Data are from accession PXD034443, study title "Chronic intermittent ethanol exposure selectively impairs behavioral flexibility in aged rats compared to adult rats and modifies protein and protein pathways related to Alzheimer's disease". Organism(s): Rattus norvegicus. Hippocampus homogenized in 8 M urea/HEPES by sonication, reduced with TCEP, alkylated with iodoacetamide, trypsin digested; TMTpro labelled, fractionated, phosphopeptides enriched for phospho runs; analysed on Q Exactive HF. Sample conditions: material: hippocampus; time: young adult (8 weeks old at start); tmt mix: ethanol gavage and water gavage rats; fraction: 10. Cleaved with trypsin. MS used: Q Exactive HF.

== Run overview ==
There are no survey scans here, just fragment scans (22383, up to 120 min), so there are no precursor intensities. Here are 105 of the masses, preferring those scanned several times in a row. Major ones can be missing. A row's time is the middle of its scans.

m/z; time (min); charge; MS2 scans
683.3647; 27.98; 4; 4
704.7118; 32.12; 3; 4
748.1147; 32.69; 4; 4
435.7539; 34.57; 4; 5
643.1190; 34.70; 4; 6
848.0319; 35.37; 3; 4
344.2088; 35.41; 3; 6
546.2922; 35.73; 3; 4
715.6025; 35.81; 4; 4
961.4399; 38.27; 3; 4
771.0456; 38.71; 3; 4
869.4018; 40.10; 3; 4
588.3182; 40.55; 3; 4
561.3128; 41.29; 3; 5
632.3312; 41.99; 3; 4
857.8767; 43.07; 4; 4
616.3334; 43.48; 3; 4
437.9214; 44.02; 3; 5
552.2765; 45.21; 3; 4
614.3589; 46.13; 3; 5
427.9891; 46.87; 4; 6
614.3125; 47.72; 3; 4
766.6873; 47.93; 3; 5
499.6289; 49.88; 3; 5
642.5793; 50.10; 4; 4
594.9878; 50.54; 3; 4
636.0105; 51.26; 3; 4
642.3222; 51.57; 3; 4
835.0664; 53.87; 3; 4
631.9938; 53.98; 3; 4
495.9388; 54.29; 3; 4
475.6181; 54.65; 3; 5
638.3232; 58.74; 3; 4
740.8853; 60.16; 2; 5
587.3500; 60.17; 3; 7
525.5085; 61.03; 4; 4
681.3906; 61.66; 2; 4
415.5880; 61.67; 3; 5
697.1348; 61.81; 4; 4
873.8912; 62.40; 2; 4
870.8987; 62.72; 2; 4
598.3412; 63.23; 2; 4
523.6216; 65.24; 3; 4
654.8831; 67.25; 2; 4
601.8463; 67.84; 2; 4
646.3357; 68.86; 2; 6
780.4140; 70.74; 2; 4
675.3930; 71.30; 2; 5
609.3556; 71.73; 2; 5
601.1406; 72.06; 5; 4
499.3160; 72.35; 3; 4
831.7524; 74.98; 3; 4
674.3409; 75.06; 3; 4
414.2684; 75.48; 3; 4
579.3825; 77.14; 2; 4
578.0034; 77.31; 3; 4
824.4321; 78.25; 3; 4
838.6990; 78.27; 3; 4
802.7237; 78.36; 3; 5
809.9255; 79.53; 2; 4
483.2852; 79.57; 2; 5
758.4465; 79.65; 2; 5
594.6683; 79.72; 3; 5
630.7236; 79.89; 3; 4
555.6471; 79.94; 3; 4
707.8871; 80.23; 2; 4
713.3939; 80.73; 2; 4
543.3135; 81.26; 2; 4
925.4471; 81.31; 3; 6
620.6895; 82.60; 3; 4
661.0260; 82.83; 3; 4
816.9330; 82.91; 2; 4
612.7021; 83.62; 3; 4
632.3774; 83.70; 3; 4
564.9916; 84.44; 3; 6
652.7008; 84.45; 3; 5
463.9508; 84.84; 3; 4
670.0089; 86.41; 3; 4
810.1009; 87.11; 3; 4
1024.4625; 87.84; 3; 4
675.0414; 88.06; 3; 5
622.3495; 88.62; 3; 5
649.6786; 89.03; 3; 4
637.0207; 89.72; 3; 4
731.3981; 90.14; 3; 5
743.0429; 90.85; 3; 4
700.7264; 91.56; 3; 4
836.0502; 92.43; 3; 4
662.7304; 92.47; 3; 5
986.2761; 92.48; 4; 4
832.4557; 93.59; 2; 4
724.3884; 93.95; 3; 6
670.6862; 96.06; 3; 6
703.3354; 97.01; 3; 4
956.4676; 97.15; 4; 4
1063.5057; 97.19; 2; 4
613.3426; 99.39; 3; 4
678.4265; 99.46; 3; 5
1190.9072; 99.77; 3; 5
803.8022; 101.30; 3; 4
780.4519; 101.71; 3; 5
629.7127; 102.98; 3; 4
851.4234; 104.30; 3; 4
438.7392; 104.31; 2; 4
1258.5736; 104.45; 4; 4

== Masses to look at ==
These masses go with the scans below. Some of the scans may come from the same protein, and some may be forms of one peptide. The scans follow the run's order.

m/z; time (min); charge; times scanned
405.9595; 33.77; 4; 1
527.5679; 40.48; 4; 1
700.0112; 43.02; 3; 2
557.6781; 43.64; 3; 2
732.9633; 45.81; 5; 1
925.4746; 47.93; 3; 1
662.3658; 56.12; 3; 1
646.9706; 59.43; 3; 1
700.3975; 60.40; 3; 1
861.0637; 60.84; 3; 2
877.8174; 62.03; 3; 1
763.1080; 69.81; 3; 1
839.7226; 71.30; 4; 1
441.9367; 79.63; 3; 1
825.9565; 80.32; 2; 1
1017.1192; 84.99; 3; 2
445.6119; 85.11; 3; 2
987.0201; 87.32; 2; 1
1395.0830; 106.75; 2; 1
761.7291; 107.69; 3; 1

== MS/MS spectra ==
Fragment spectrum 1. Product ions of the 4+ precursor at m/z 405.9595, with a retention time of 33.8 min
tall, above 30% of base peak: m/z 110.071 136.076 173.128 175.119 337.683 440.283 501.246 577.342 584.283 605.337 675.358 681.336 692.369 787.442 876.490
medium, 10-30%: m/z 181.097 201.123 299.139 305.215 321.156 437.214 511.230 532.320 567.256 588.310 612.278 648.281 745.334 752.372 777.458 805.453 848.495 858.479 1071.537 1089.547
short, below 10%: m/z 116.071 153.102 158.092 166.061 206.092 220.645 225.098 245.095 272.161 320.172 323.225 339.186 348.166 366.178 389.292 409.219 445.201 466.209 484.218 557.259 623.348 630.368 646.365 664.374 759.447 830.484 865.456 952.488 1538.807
Best candidate: (tmtpro)-YHSLAPM(ox)YYR - 0.99
Peak identities: 110.071 (imm. H) | 136.076 (imm. Y) | 158.092 (y1-NH3) | 173.128 (int SL-CO) | 175.119 (y1) | 201.123 (int SL) | 225.098 (int HS) | 245.095 (int PM(ox)) | 272.161 (int SLA) | 305.215 (whole tag) | 320.172 (y2-H2O) | 321.156 (y2-NH3) | 337.683 (b3-H2O²⁺) | 409.219 (int HSLA) | 440.283 (a1) | 484.218 (y3-NH3) | 501.246 (y3) | 577.342 (a2) | 584.283 (y4-CH4SO) | 605.337 (b2) | 648.281 (y4) | 664.374 (a3) | 681.336 (y5-CH4SO) | 692.369 (b3) | 745.334 (y5) | 752.372 (y6-CH4SO) | 777.458 (a4) | 787.442 (b4-H2O) | 805.453 (b4) | 848.495 (a5) | 858.479 (b5-H2O) | 865.456 (y7-CH4SO) | 876.490 (b5) | 952.488 (y8-CH4SO) | 1089.547 (y9-CH4SO)

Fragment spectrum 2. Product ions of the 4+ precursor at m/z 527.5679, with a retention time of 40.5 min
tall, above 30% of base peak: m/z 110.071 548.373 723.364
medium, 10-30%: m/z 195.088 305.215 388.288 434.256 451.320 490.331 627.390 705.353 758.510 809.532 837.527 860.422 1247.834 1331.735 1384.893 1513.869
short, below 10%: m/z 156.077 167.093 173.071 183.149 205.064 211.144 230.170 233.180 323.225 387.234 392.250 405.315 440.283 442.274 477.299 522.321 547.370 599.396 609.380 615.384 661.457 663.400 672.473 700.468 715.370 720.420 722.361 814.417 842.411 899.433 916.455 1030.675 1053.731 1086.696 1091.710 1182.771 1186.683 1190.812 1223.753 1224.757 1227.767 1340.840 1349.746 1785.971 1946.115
Best candidate: (tmtpro)-EAW(diox)HGK(tmtpro)PLPK(tmtpro) - 0.90
Peak identities: 110.071 (imm. H) | 167.093 (int HG-CO) | 183.149 (int PL-CO) | 195.088 (int HG) | 211.144 (int PL) | 305.215 (whole tag) | 434.256 (b1) | 451.320 (y1) | 477.299 (a2) | 490.331 (int GK(tmtpro)) | 548.373 (y2) | 627.390 (int HGK(tmtpro)) | 661.457 (y3) | 700.468 (int GK(tmtpro)PL) | 705.353 (b3-H2O) | 723.364 (b3) | 758.510 (y4) | 842.411 (b4-H2O) | 860.422 (b4) | 899.433 (b5-H2O) | 1190.812 (y5) | 1247.834 (y6) | 1331.735 (b6-H2O) | 1349.746 (b6) | 1384.893 (y7)

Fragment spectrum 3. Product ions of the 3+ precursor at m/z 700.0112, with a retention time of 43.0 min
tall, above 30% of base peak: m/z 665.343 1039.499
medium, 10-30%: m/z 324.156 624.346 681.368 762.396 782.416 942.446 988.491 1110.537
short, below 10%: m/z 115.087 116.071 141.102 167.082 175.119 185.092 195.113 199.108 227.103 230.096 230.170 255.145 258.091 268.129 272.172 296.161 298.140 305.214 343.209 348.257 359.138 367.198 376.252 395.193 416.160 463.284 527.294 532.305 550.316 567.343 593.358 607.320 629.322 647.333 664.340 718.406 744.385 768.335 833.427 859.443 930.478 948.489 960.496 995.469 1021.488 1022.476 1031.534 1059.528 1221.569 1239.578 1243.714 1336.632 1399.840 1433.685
Best candidate: (tmtpro)-ASSDPPEAPC(cam)TGPPSAPR - 0.99
Peak identities: 167.082 (int PS-H2O) | 175.119 (y1) | 185.092 (int PS) | 195.113 (int PP) | 199.108 (int PE-CO) | 227.103 (int PE) | 230.096 (int PC(cam)-CO) | 255.145 (y2-NH3) | 258.091 (int PC(cam)) | 272.172 (y2) | 298.140 (int PEA) | 305.214 (whole tag) | 324.156 (int PPE) | 343.209 (y3) | 348.257 (a1) | 359.138 (int PC(cam)T) | 376.252 (b1) | 395.193 (int PPEA) | 416.160 (int PC(cam)TG) | 463.284 (b2) | 527.294 (y5) | 532.305 (b3-H2O) | 550.316 (b3) | 607.320 (y6-NH3) | 624.346 (y6) | 647.333 (b4-H2O) | 664.340 (y7-NH3) | 665.343 (b4) | 681.368 (y7) | 744.385 (b5-H2O) | 762.396 (b5) | 782.416 (y8) | 859.443 (b6) | 942.446 (y9) | 960.496 (a7) | 988.491 (b7) | 1021.488 (y10-H2O) | 1022.476 (y10-NH3) | 1031.534 (a8) | 1039.499 (y10) | 1059.528 (b8) | 1110.537 (y11) | 1221.569 (y12-H2O) | 1239.578 (y12) | 1336.632 (y13) | 1433.685 (y14)

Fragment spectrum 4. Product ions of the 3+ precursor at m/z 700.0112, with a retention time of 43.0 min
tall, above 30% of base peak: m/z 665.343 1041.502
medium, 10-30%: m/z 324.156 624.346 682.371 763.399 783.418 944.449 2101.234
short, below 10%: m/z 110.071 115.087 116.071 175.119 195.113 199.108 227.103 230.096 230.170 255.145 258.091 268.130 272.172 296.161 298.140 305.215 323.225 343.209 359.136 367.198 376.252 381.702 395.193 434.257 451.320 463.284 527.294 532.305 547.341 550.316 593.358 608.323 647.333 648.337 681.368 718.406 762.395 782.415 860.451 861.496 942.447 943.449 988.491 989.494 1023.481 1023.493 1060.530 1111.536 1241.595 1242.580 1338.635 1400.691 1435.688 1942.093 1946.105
Same precursor as scan 3 and at about the same time. Shared peaks include that scan's y1, y2, y3, y5, y6, y7, y8 and y9.
Best candidate: (tmtpro)-ASSDPPEAPC(cam)TGPPSAPR - 0.99
Peak identities: 175.119 (y1) | 195.113 (int PP) | 199.108 (int PE-CO) | 227.103 (int PE) | 230.096 (int PC(cam)-CO) | 255.145 (y2-NH3) | 258.091 (int PC(cam)) | 272.172 (y2) | 298.140 (int PEA) | 305.215 (whole tag) | 324.156 (int PPE) | 343.209 (y3) | 359.136 (int PC(cam)T) | 376.252 (b1) | 395.193 (int PPEA) | 463.284 (b2) | 527.294 (y5) | 532.305 (b3-H2O) | 550.316 (b3) | 624.346 (y6) | 647.333 (b4-H2O) | 665.343 (b4) | 681.368 (y7) | 762.395 (b5) | 782.415 (y8) | 942.447 (y9) | 988.491 (b7)

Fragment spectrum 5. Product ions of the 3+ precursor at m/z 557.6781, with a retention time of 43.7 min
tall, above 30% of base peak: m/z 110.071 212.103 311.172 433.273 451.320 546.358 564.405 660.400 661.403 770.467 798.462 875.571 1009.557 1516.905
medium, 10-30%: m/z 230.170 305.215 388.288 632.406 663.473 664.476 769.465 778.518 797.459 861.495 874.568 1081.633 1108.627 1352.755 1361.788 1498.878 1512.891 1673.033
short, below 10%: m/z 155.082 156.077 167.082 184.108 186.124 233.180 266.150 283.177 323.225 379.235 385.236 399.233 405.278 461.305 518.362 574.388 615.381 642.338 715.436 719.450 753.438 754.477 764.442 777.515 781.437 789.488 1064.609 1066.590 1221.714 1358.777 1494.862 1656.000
Best candidate: (tmtpro)-QLNHPNVIK(tmtpro) - 0.99
Peak identities: 110.071 (imm. H) | 305.215 (whole tag) | 311.172 (int PNV) | 399.233 (b4²⁺) | 405.278 (a1) | 433.273 (b1) | 451.320 (y1) | 518.362 (a2) | 546.358 (b2) | 564.405 (y2) | 632.406 (a3) | 660.400 (b3) | 663.473 (y3) | 769.465 (a4) | 777.515 (y4) | 797.459 (b4) | 874.568 (y5)

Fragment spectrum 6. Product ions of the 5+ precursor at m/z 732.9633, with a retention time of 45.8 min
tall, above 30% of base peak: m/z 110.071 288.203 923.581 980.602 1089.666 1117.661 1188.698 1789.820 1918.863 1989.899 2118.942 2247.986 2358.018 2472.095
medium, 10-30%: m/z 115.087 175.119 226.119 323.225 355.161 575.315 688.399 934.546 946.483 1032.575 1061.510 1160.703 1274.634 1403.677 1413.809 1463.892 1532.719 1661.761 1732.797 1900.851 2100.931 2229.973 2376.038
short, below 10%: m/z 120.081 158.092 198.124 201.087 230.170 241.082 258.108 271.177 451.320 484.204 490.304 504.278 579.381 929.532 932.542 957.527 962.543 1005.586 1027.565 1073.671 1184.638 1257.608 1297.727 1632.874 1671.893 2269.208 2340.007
Best candidate: (tmtpro)-K(tmtpro)ADGHAPQEEAEGAEEEGRDEELASELR - 0.99
Peak identities: 110.071 (imm. H) | 158.092 (y1-NH3) | 175.119 (y1) | 198.124 (int PQ-CO) | 201.087 (int EA) | 226.119 (int PQ) | 258.108 (int QE) | 271.177 (y2-NH3) | 288.203 (y2) | 355.161 (int PQE) | 484.204 (int PQEE) | 504.278 (y4) | 575.315 (y5) | 688.399 (y6) | 923.581 (b3) | 946.483 (y8) | 980.602 (b4) | 1061.510 (y9) | 1089.666 (a5) | 1117.661 (b5) | 1160.703 (a6) | 1188.698 (b6) | 1257.608 (y11-NH3) | 1274.634 (y11) | 1403.677 (y12) | 1413.809 (b8) | 1532.719 (y13) | 1661.761 (y14) | 1671.893 (b10) | 1732.797 (y15) | 1789.820 (y16) | 1900.851 (y17-H2O) | 1918.863 (y17) | 1989.899 (y18) | 2100.931 (y19-H2O) | 2118.942 (y19) | 2229.973 (y20-H2O) | 2247.986 (y20) | 2358.018 (y21-H2O) | 2376.038 (y21)

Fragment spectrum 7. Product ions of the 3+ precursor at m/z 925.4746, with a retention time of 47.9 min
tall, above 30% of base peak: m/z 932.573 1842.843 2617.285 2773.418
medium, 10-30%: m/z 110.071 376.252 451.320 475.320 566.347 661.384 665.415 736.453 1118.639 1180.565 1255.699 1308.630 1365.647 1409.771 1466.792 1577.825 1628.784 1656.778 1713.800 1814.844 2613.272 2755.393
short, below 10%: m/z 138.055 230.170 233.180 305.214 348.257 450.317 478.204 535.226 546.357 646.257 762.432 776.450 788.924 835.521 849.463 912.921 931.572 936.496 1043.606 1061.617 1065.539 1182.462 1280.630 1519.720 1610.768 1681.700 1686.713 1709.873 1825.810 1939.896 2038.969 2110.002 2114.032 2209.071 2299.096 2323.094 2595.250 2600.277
Best candidate: (tmtpro)-AVADTSSEDQGPGHGEPVAVDK(tmtpro) - 0.99
Peak identities: 110.071 (imm. H) | 305.214 (whole tag) | 348.257 (a1) | 376.252 (b1) | 451.320 (y1) | 475.320 (b2) | 478.204 (int PGHGE) | 546.357 (b3) | 566.347 (y2) | 661.384 (b4) | 665.415 (y3) | 736.453 (y4) | 762.432 (b5) | 788.924 (y13-H2O²⁺) | 835.521 (y5) | 849.463 (b6) | 912.921 (b16-H2O²⁺) | 932.573 (y6) | 936.496 (b7) | 1043.606 (y7-H2O) | 1061.617 (y7) | 1065.539 (b8) | 1118.639 (y8) | 1180.565 (b9) | 1255.699 (y9) | 1280.630 (a10) | 1308.630 (b10) | 1365.647 (b11) | 1409.771 (y11) | 1466.792 (y12) | 1519.720 (b13) | 1577.825 (y13-NH3) | 1628.784 (a14) | 1656.778 (b14) | 1709.873 (y14) | 1713.800 (b15) | 1814.844 (a16) | 1825.810 (b16-NH3) | 1842.843 (b16) | 1939.896 (b17) | 2038.969 (b18) | 2110.002 (b19) | 2114.032 (y18) | 2209.071 (b20)

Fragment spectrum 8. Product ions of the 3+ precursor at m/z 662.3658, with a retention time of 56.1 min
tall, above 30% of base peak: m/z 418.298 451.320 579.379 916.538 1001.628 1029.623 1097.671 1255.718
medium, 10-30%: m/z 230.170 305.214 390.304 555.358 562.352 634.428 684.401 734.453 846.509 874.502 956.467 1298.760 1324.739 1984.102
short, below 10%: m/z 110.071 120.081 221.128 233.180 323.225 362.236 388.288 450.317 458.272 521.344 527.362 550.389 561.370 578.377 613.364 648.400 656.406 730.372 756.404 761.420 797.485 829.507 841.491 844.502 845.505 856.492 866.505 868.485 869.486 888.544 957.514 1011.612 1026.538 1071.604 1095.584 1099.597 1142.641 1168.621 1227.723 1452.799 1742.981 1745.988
Best candidate: no confident match

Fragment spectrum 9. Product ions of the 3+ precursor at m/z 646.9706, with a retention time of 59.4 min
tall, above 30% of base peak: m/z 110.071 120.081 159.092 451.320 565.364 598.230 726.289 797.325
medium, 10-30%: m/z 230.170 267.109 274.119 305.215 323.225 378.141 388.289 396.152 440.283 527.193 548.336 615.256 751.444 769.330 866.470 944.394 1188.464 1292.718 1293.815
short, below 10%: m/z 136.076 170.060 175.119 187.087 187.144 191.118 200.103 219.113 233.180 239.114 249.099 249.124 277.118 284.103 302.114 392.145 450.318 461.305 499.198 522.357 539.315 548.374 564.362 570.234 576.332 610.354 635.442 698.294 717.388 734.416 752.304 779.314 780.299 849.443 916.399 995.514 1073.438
Best candidate: HEEMAQAFEDWNK(tmtpro) - 0.99
Peak identities: 110.071 (imm. H) | 120.081 (imm. F) | 159.092 (imm. W) | 191.118 (int AF-CO) | 200.103 (int AQ) | 219.113 (int AF) | 239.114 (a2) | 249.099 (b2-H2O) | 249.124 (int FE-CO) | 267.109 (b2) | 274.119 (int DW-CO) | 277.118 (int FE) | 302.114 (int DW) | 305.215 (whole tag) | 378.141 (b3-H2O) | 392.145 (int FED) | 396.152 (b3) | 451.320 (y1) | 499.198 (a4) | 527.193 (b4) | 548.336 (y2-NH3) | 565.364 (y2) | 570.234 (a5) | 598.230 (b5) | 698.294 (a6) | 726.289 (b6) | 734.416 (y3-NH3) | 751.444 (y3) | 769.330 (a7) | 779.314 (b7-H2O) | 780.299 (b7-NH3) | 797.325 (b7) | 849.443 (y4-NH3) | 866.470 (y4) | 916.399 (a8) | 944.394 (b8) | 995.514 (y5) | 1073.438 (b9) | 1188.464 (b10)

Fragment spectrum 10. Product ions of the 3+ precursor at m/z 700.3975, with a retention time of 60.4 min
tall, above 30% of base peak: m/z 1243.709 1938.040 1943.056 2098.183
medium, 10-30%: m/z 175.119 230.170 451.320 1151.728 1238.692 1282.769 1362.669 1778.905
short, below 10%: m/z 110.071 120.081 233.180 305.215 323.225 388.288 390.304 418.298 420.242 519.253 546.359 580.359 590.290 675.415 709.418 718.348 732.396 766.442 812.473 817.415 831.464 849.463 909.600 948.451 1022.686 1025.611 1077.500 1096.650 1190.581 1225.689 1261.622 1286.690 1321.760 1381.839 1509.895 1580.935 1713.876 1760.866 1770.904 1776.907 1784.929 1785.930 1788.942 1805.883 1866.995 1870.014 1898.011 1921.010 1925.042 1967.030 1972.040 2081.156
Best candidate: (tmtpro)-K(tmtpro)TALEMVQAAGTDR - 0.99
Peak identities: 175.119 (y1) | 305.215 (whole tag) | 519.253 (y5) | 590.290 (y6) | 718.348 (y7) | 817.415 (y8) | 909.600 (b3) | 948.451 (y9) | 1022.686 (b4) | 1077.500 (y10) | 1151.728 (b5) | 1190.581 (y11) | 1261.622 (y12) | 1282.769 (b6) | 1362.669 (y13) | 1381.839 (b7) | 1509.895 (b8) | 1580.935 (b9)

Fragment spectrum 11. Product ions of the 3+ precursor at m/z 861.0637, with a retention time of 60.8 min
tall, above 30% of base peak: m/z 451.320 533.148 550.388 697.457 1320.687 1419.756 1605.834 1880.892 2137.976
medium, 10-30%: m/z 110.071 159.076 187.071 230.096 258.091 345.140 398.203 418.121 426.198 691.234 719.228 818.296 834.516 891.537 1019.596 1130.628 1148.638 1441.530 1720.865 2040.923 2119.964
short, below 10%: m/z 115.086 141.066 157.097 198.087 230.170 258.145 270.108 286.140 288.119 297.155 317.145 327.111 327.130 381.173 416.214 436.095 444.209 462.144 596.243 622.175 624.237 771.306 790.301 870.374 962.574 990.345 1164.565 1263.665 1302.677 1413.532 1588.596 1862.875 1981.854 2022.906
Best candidate: VGTGEPC(cam)C(cam)DWVGDEGAGHFVK(tmtpro) - 0.99
Peak identities: 110.071 (imm. H) | 141.066 (int GT-H2O) | 157.097 (b2) | 159.076 (int GT) | 187.071 (int GE) | 230.096 (int PC(cam)-CO) | 258.091 (int PC(cam)) | 258.145 (b3) | 270.108 (int TGE-H2O) | 288.119 (int TGE) | 297.155 (b4-H2O) | 345.140 (int GTGE) | 416.214 (a5) | 418.121 (int PC(cam)C(cam)) | 426.198 (b5-H2O) | 436.095 (int C(cam)C(cam)D) | 444.209 (b5) | 451.320 (y1) | 462.144 (int C(cam)DW) | 533.148 (int PC(cam)C(cam)D) | 550.388 (y2) | 622.175 (int C(cam)C(cam)DW) | 697.457 (y3) | 719.228 (int PC(cam)C(cam)DW) | 818.296 (int PC(cam)C(cam)DWV) | 834.516 (y4) | 891.537 (y5) | 962.574 (y6) | 1019.596 (y7) | 1130.628 (y8-H2O) | 1148.638 (y8) | 1263.665 (y9) | 1302.677 (y10-H2O) | 1320.687 (y10) | 1419.756 (y11) | 1605.834 (y12) | 1720.865 (y13) | 1862.875 (y14-H2O) | 1880.892 (y14) | 2022.906 (y15-H2O) | 2040.923 (y15) | 2119.964 (y16-H2O) | 2137.976 (y16)

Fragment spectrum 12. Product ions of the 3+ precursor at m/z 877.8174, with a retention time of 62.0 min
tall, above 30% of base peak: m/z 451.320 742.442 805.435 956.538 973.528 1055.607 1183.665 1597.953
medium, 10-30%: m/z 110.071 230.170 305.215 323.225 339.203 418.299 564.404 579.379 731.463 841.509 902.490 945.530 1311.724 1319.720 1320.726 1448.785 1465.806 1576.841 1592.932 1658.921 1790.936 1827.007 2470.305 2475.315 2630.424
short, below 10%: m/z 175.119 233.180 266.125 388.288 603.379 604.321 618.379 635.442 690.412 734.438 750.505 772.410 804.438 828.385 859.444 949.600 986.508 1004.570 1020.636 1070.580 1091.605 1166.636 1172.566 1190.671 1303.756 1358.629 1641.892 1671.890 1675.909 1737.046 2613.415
Best candidate: (tmtpro)-LGQSDPAPLQHQVDVYQK(tmtpro) - 0.99
Peak identities: 110.071 (imm. H) | 266.125 (int QH) | 305.215 (whole tag) | 339.203 (int PLQ) | 418.299 (b1) | 451.320 (y1) | 579.379 (y2) | 603.379 (b3) | 604.321 (int PLQHQ) | 690.412 (b4) | 742.442 (y3) | 805.435 (b5) | 841.509 (y4) | 902.490 (b6) | 945.530 (a7) | 956.538 (y5) | 973.528 (b7) | 1055.607 (y6) | 1070.580 (b8) | 1166.636 (b9-NH3) | 1183.665 (b9) | 1311.724 (b10) | 1320.726 (y8) | 1448.785 (b11) | 1576.841 (b12) | 1641.892 (y11-NH3) | 1658.921 (y11) | 1675.909 (b13) | 1790.936 (b14) | 1827.007 (y13)

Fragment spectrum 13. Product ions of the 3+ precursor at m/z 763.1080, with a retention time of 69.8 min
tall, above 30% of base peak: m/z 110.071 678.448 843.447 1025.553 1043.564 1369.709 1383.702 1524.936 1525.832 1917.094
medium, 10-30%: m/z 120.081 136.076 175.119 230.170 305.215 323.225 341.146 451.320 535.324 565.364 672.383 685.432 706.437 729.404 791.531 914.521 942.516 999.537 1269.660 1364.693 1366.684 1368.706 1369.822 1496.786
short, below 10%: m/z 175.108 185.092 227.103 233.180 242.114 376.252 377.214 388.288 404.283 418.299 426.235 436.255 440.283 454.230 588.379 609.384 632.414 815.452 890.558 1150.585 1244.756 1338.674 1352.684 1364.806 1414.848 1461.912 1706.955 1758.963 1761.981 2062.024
Best candidate: (tmtpro)-MVHGNVTPENIILNK(tmtpro) - 0.99
Peak identities: 110.071 (imm. H) | 227.103 (int PE) | 305.215 (whole tag) | 341.146 (int PEN) | 436.255 (b1) | 451.320 (y1) | 454.230 (int PENI) | 535.324 (b2) | 565.364 (y2) | 672.383 (b3) | 678.448 (y3) | 729.404 (b4) | 791.531 (y4) | 815.452 (a5) | 843.447 (b5) | 914.521 (a6) | 942.516 (b6) | 1025.553 (b7-H2O) | 1043.564 (b7) | 1244.756 (y8) | 1269.660 (b9) | 1366.684 (b10-NH3) | 1383.702 (b10) | 1496.786 (b11)

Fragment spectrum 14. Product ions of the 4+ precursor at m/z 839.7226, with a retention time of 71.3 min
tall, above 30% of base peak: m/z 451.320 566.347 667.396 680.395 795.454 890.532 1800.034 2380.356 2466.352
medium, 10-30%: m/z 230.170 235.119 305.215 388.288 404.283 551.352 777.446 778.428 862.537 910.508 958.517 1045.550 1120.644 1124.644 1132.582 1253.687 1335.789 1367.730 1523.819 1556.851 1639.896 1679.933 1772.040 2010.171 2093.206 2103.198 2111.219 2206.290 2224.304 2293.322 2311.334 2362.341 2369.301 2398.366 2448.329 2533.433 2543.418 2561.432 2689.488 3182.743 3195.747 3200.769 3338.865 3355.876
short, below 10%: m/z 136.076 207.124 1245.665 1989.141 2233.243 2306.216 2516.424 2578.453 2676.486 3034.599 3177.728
Best candidate: (tmtpro)-VFEPLPHENK(tmtpro)PLTLSSYQTDK(tmtpro) - 0.99
Peak identities: 136.076 (imm. Y) | 207.124 (int PH-CO) | 235.119 (int PH) | 305.215 (whole tag) | 404.283 (b1) | 451.320 (y1) | 551.352 (b2) | 566.347 (y2) | 667.396 (y3) | 680.395 (b3) | 777.446 (b4) | 778.428 (y4-NH3) | 795.454 (y4) | 862.537 (a5) | 890.532 (b5) | 910.508 (int PHENK(tmtpro)) | 958.517 (y5) | 1045.550 (y6) | 1124.644 (b7) | 1132.582 (y7) | 1245.665 (y8) | 1253.687 (b8) | 1367.730 (b9) | 1556.851 (y11) | 1772.040 (a10) | 1800.034 (b10) | 1989.141 (y12) | 2010.171 (b12) | 2093.206 (b13-H2O) | 2103.198 (y13) | 2111.219 (b13) | 2206.290 (b14-H2O) | 2224.304 (b14) | 2293.322 (b15-H2O) | 2311.334 (b15) | 2369.301 (y15) | 2380.356 (b16-H2O) | 2398.366 (b16) | 2448.329 (y16-H2O) | 2466.352 (y16) | 2533.433 (a17) | 2543.418 (b17-H2O) | 2561.432 (b17) | 2676.486 (y18) | 2689.488 (b18) | 3355.876 (precursor)

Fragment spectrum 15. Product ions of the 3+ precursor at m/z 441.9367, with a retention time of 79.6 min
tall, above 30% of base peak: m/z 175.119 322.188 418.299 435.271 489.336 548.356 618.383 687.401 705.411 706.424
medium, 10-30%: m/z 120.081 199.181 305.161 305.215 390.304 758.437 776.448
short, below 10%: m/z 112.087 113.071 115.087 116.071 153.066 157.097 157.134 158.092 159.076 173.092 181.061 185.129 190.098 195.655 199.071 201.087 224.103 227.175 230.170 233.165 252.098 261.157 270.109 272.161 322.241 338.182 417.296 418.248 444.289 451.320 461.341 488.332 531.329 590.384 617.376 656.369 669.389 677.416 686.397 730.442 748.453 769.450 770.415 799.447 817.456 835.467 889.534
Best candidate: (tmtpro)-IAESALIFR - 0.99
Peak identities: 112.087 (imm. R-NH3) | 120.081 (imm. F) | 157.134 (int AL-CO) | 158.092 (y1-NH3) | 159.076 (int SA) | 173.092 (int AE-CO) | 175.119 (y1) | 185.129 (int AL) | 199.181 (int LI-CO) | 201.087 (int AE) | 227.175 (int LI) | 272.161 (int SAL) | 305.161 (y2-NH3) | 305.215 (whole tag) | 322.188 (y2) | 390.304 (a1) | 418.248 (y3-NH3) | 418.299 (b1) | 435.271 (y3) | 461.341 (a2) | 489.336 (b2) | 531.329 (y4-NH3) | 548.356 (y4) | 590.384 (a3) | 618.383 (b3) | 677.416 (a4) | 687.401 (b4-H2O) | 705.411 (b4) | 706.424 (y6) | 748.453 (a5) | 758.437 (b5-H2O) | 776.448 (b5) | 817.456 (y7-H2O) | 835.467 (y7) | 889.534 (b6)

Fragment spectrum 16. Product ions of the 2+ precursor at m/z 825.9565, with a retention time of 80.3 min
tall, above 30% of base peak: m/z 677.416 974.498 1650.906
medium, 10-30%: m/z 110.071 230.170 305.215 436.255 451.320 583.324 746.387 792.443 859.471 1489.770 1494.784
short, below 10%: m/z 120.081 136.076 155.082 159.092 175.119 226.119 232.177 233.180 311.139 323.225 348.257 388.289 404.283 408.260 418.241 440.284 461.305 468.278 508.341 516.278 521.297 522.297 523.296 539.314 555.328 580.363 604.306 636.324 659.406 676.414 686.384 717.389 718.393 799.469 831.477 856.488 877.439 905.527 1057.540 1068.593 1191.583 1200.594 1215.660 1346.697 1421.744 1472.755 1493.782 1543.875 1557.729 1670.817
Best candidate: (tmtpro)-MFYIDPEK(tmtpro) - 0.99
Peak identities: 120.081 (imm. F) | 136.076 (imm. Y) | 305.215 (whole tag) | 311.139 (int FY) | 408.260 (a1) | 436.255 (b1) | 451.320 (y1) | 555.328 (a2) | 580.363 (y2) | 583.324 (b2) | 659.406 (y3-H2O) | 677.416 (y3) | 718.393 (a3) | 746.387 (b3) | 792.443 (y4) | 831.477 (a4) | 859.471 (b4) | 905.527 (y5) | 974.498 (b5) | 1068.593 (y6) | 1200.594 (b7) | 1215.660 (y7) | 1650.906 (precursor)

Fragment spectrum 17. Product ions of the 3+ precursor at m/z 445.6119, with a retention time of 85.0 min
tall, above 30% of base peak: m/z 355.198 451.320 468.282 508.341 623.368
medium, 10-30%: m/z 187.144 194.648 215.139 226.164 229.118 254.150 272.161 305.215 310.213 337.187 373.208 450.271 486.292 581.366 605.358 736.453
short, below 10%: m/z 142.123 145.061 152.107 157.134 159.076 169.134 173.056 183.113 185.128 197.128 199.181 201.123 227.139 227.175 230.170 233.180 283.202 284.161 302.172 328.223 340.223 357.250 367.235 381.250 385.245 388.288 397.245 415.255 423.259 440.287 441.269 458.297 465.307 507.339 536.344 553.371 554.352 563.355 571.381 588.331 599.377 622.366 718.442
Best candidate: no reliable match

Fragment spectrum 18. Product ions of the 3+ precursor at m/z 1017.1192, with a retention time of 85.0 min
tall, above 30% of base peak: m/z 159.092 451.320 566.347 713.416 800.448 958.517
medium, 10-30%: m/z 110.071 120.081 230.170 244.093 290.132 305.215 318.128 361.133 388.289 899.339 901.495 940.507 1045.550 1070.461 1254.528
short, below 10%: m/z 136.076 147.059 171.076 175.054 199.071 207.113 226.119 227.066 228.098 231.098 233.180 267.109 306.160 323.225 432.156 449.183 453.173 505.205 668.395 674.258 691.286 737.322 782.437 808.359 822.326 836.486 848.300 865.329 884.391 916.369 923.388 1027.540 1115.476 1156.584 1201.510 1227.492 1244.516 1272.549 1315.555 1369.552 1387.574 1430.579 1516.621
Best candidate: unidentified

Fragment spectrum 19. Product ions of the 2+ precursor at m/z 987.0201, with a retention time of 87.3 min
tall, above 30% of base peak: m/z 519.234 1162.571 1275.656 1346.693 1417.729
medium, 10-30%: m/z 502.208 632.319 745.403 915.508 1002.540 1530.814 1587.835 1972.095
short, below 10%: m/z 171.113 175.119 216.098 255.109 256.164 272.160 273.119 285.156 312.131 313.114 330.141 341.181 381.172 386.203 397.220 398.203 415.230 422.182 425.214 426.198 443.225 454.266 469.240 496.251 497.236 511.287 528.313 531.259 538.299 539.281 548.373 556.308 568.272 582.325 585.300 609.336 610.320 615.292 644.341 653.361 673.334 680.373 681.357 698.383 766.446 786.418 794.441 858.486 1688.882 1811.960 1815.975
Best candidate: LGNTGIAALC(cam)SGLLLPSC(cam)R - 0.99
Peak identities: 171.113 (b2) | 175.119 (y1) | 216.098 (int NT) | 255.109 (int GNT-H2O) | 256.164 (int IAA) | 272.160 (int TGI) | 273.119 (int GNT) | 285.156 (b3) | 330.141 (int GNTG) | 386.203 (b4) | 415.230 (a5) | 422.182 (y3) | 425.214 (b5-H2O) | 426.198 (b5-NH3) | 443.225 (b5) | 502.208 (y4-NH3) | 519.234 (y4) | 528.313 (a6) | 538.299 (b6-H2O) | 539.281 (b6-NH3) | 556.308 (b6) | 609.336 (b7-H2O) | 610.320 (b7-NH3) | 615.292 (y5-NH3) | 632.319 (y5) | 680.373 (b8-H2O) | 681.357 (b8-NH3) | 698.383 (b8) | 745.403 (y6) | 794.441 (b9-NH3) | 858.486 (y7) | 915.508 (y8) | 1002.540 (y9) | 1162.571 (y10) | 1275.656 (y11) | 1346.693 (y12) | 1417.729 (y13) | 1530.814 (y14) | 1587.835 (y15) | 1688.882 (y16)

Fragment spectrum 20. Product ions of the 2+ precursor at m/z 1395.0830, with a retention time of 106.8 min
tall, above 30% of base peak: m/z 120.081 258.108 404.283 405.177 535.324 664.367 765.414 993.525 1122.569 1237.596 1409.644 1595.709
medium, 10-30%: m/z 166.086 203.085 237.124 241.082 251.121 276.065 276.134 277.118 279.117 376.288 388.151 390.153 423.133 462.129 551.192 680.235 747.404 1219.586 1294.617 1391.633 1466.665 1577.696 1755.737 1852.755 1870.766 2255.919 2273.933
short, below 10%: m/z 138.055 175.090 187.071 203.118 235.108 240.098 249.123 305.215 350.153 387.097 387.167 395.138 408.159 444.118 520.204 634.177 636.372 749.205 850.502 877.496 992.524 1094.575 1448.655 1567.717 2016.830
Best candidate: (tmtpro)-VMETLDEDGDGEC(cam)DFQEFMAF - 0.99
Peak identities: 120.081 (imm. F) | 166.086 (y1) | 175.090 (int MA-CO) | 187.071 (int GE) | 203.085 (int MA) | 237.124 (y2) | 240.098 (int QE-H2O) | 249.123 (int EF-CO) | 251.121 (int FM-CO) | 258.108 (int QE) | 276.065 (int C(cam)D) | 276.134 (int FQ) | 277.118 (int EF) | 279.117 (int FM) | 305.215 (whole tag) | 350.153 (y3-H2O) | 376.288 (a1) | 387.167 (int FQE-H2O) | 404.283 (b1) | 405.177 (int FQE) | 408.159 (int EFM) | 423.133 (int C(cam)DF) | 462.129 (int DGEC(cam)) | 520.204 (int DFQE) | 535.324 (b2) | 551.192 (int C(cam)DFQ) | 636.372 (a3) | 664.367 (b3) | 747.404 (b4-H2O) | 765.414 (b4) | 993.525 (b6) | 1094.575 (a7) | 1122.569 (b7) | 1219.586 (b8-H2O) | 1237.596 (b8) | 1294.617 (b9) | 1391.633 (b10-H2O) | 1409.644 (b10) | 1448.655 (b11-H2O) | 1466.665 (b11) | 1567.717 (a12) | 1577.696 (b12-H2O) | 1595.709 (b12) | 1755.737 (b13) | 1852.755 (b14-H2O) | 1870.766 (b14)

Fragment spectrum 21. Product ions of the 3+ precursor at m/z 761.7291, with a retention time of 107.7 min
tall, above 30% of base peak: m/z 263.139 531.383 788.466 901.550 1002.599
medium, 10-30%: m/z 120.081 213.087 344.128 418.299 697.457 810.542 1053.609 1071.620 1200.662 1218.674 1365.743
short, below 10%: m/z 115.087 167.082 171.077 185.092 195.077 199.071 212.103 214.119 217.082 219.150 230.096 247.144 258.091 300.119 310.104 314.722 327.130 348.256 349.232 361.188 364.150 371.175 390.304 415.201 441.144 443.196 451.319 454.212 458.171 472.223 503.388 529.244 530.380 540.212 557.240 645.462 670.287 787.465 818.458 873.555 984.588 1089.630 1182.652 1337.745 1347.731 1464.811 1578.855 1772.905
Best candidate: (tmtpro)-ILPC(cam)LTSEFVNPDMVPF - 0.99
Peak identities: 120.081 (imm. F) | 185.092 (int PD-CO) | 199.071 (int SE-H2O) | 212.103 (int NP) | 213.087 (int PD) | 214.119 (int VN) | 217.082 (int SE) | 219.150 (int FV-CO) | 230.096 (int PC(cam)-CO) | 247.144 (int FV) | 258.091 (int PC(cam)) | 263.139 (y2) | 327.130 (int NPD) | 344.128 (int PDM) | 361.188 (int FVN) | 364.150 (int SEF) | 371.175 (int LPC(cam)) | 390.304 (a1) | 418.299 (b1) | 443.196 (int PDMV) | 458.171 (int NPDM) | 472.223 (int PC(cam)LT) | 503.388 (a2) | 531.383 (b2) | 788.466 (b4) | 873.555 (a5) | 901.550 (b5) | 984.588 (b6-H2O) | 1002.599 (b6) | 1071.620 (b7-H2O) | 1089.630 (b7) | 1200.662 (b8-H2O) | 1218.674 (b8) | 1337.745 (a9) | 1347.731 (b9-H2O) | 1365.743 (b9) | 1464.811 (b10) | 1578.855 (b11)

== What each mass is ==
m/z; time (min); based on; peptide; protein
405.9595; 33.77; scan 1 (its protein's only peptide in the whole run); (tmtpro)-YHSLAPM(ox)YYR; Rab5a (rests on one peptide)
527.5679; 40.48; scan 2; (tmtpro)-EAW(diox)HGK(tmtpro)PLPK(tmtpro); Tkt
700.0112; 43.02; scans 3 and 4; (tmtpro)-ASSDPPEAPC(cam)TGPPSAPR; Ephb6
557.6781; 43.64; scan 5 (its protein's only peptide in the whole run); (tmtpro)-QLNHPNVIK(tmtpro); Nek7 (rests on one peptide)
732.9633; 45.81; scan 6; (tmtpro)-K(tmtpro)ADGHAPQEEAEGAEEEGRDEELASELR; Zhx3
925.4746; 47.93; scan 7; (tmtpro)-AVADTSSEDQGPGHGEPVAVDK(tmtpro); Zhx3
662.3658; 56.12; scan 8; not assigned; -
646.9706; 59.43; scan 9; HEEMAQAFEDWNK(tmtpro); Pgd
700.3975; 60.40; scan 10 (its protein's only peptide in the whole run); (tmtpro)-K(tmtpro)TALEMVQAAGTDR; Polr1d (rests on one peptide)
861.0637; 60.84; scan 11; VGTGEPC(cam)C(cam)DWVGDEGAGHFVK(tmtpro); Pgd
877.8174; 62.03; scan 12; (tmtpro)-LGQSDPAPLQHQVDVYQK(tmtpro); Tkt
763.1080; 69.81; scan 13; (tmtpro)-MVHGNVTPENIILNK(tmtpro); Scyl2
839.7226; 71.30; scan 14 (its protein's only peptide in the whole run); (tmtpro)-VFEPLPHENK(tmtpro)PLTLSSYQTDK(tmtpro); Cstb (rests on one peptide)
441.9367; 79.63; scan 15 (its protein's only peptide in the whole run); (tmtpro)-IAESALIFR; Prune1 (rests on one peptide)
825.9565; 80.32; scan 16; (tmtpro)-MFYIDPEK(tmtpro); Cdh13
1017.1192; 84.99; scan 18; not assigned; -
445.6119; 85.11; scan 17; not assigned; -
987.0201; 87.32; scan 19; LGNTGIAALC(cam)SGLLLPSC(cam)R; Rnh1
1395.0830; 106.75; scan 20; (tmtpro)-VMETLDEDGDGEC(cam)DFQEFMAF; S100b
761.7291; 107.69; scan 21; (tmtpro)-ILPC(cam)LTSEFVNPDMVPF; Scyl2

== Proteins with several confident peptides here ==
- Scans 2 and 12: 2 peptides of Transketolase (Tkt, P50137). These scans cover residues 187-204 and 255-264 of its 623 residues.
- Scans 6 and 7: 2 peptides of Zinc fingers and homeoboxes protein 3 (Zhx3, Q80Z36). These scans cover residues 667-694 and 888-909 of its 951 residues.
- Scans 9 and 11: 2 peptides of 6-phosphogluconate dehydrogenase, decarboxylating (Pgd, P85968). These scans cover residues 164-184 and 213-225 of its 483 residues.
- Scans 13 and 21: 2 peptides of SCY1-like protein 2 (Scyl2, A0A0G2JVC2). These scans cover residues 174-188 and 372-388 of its 934 residues.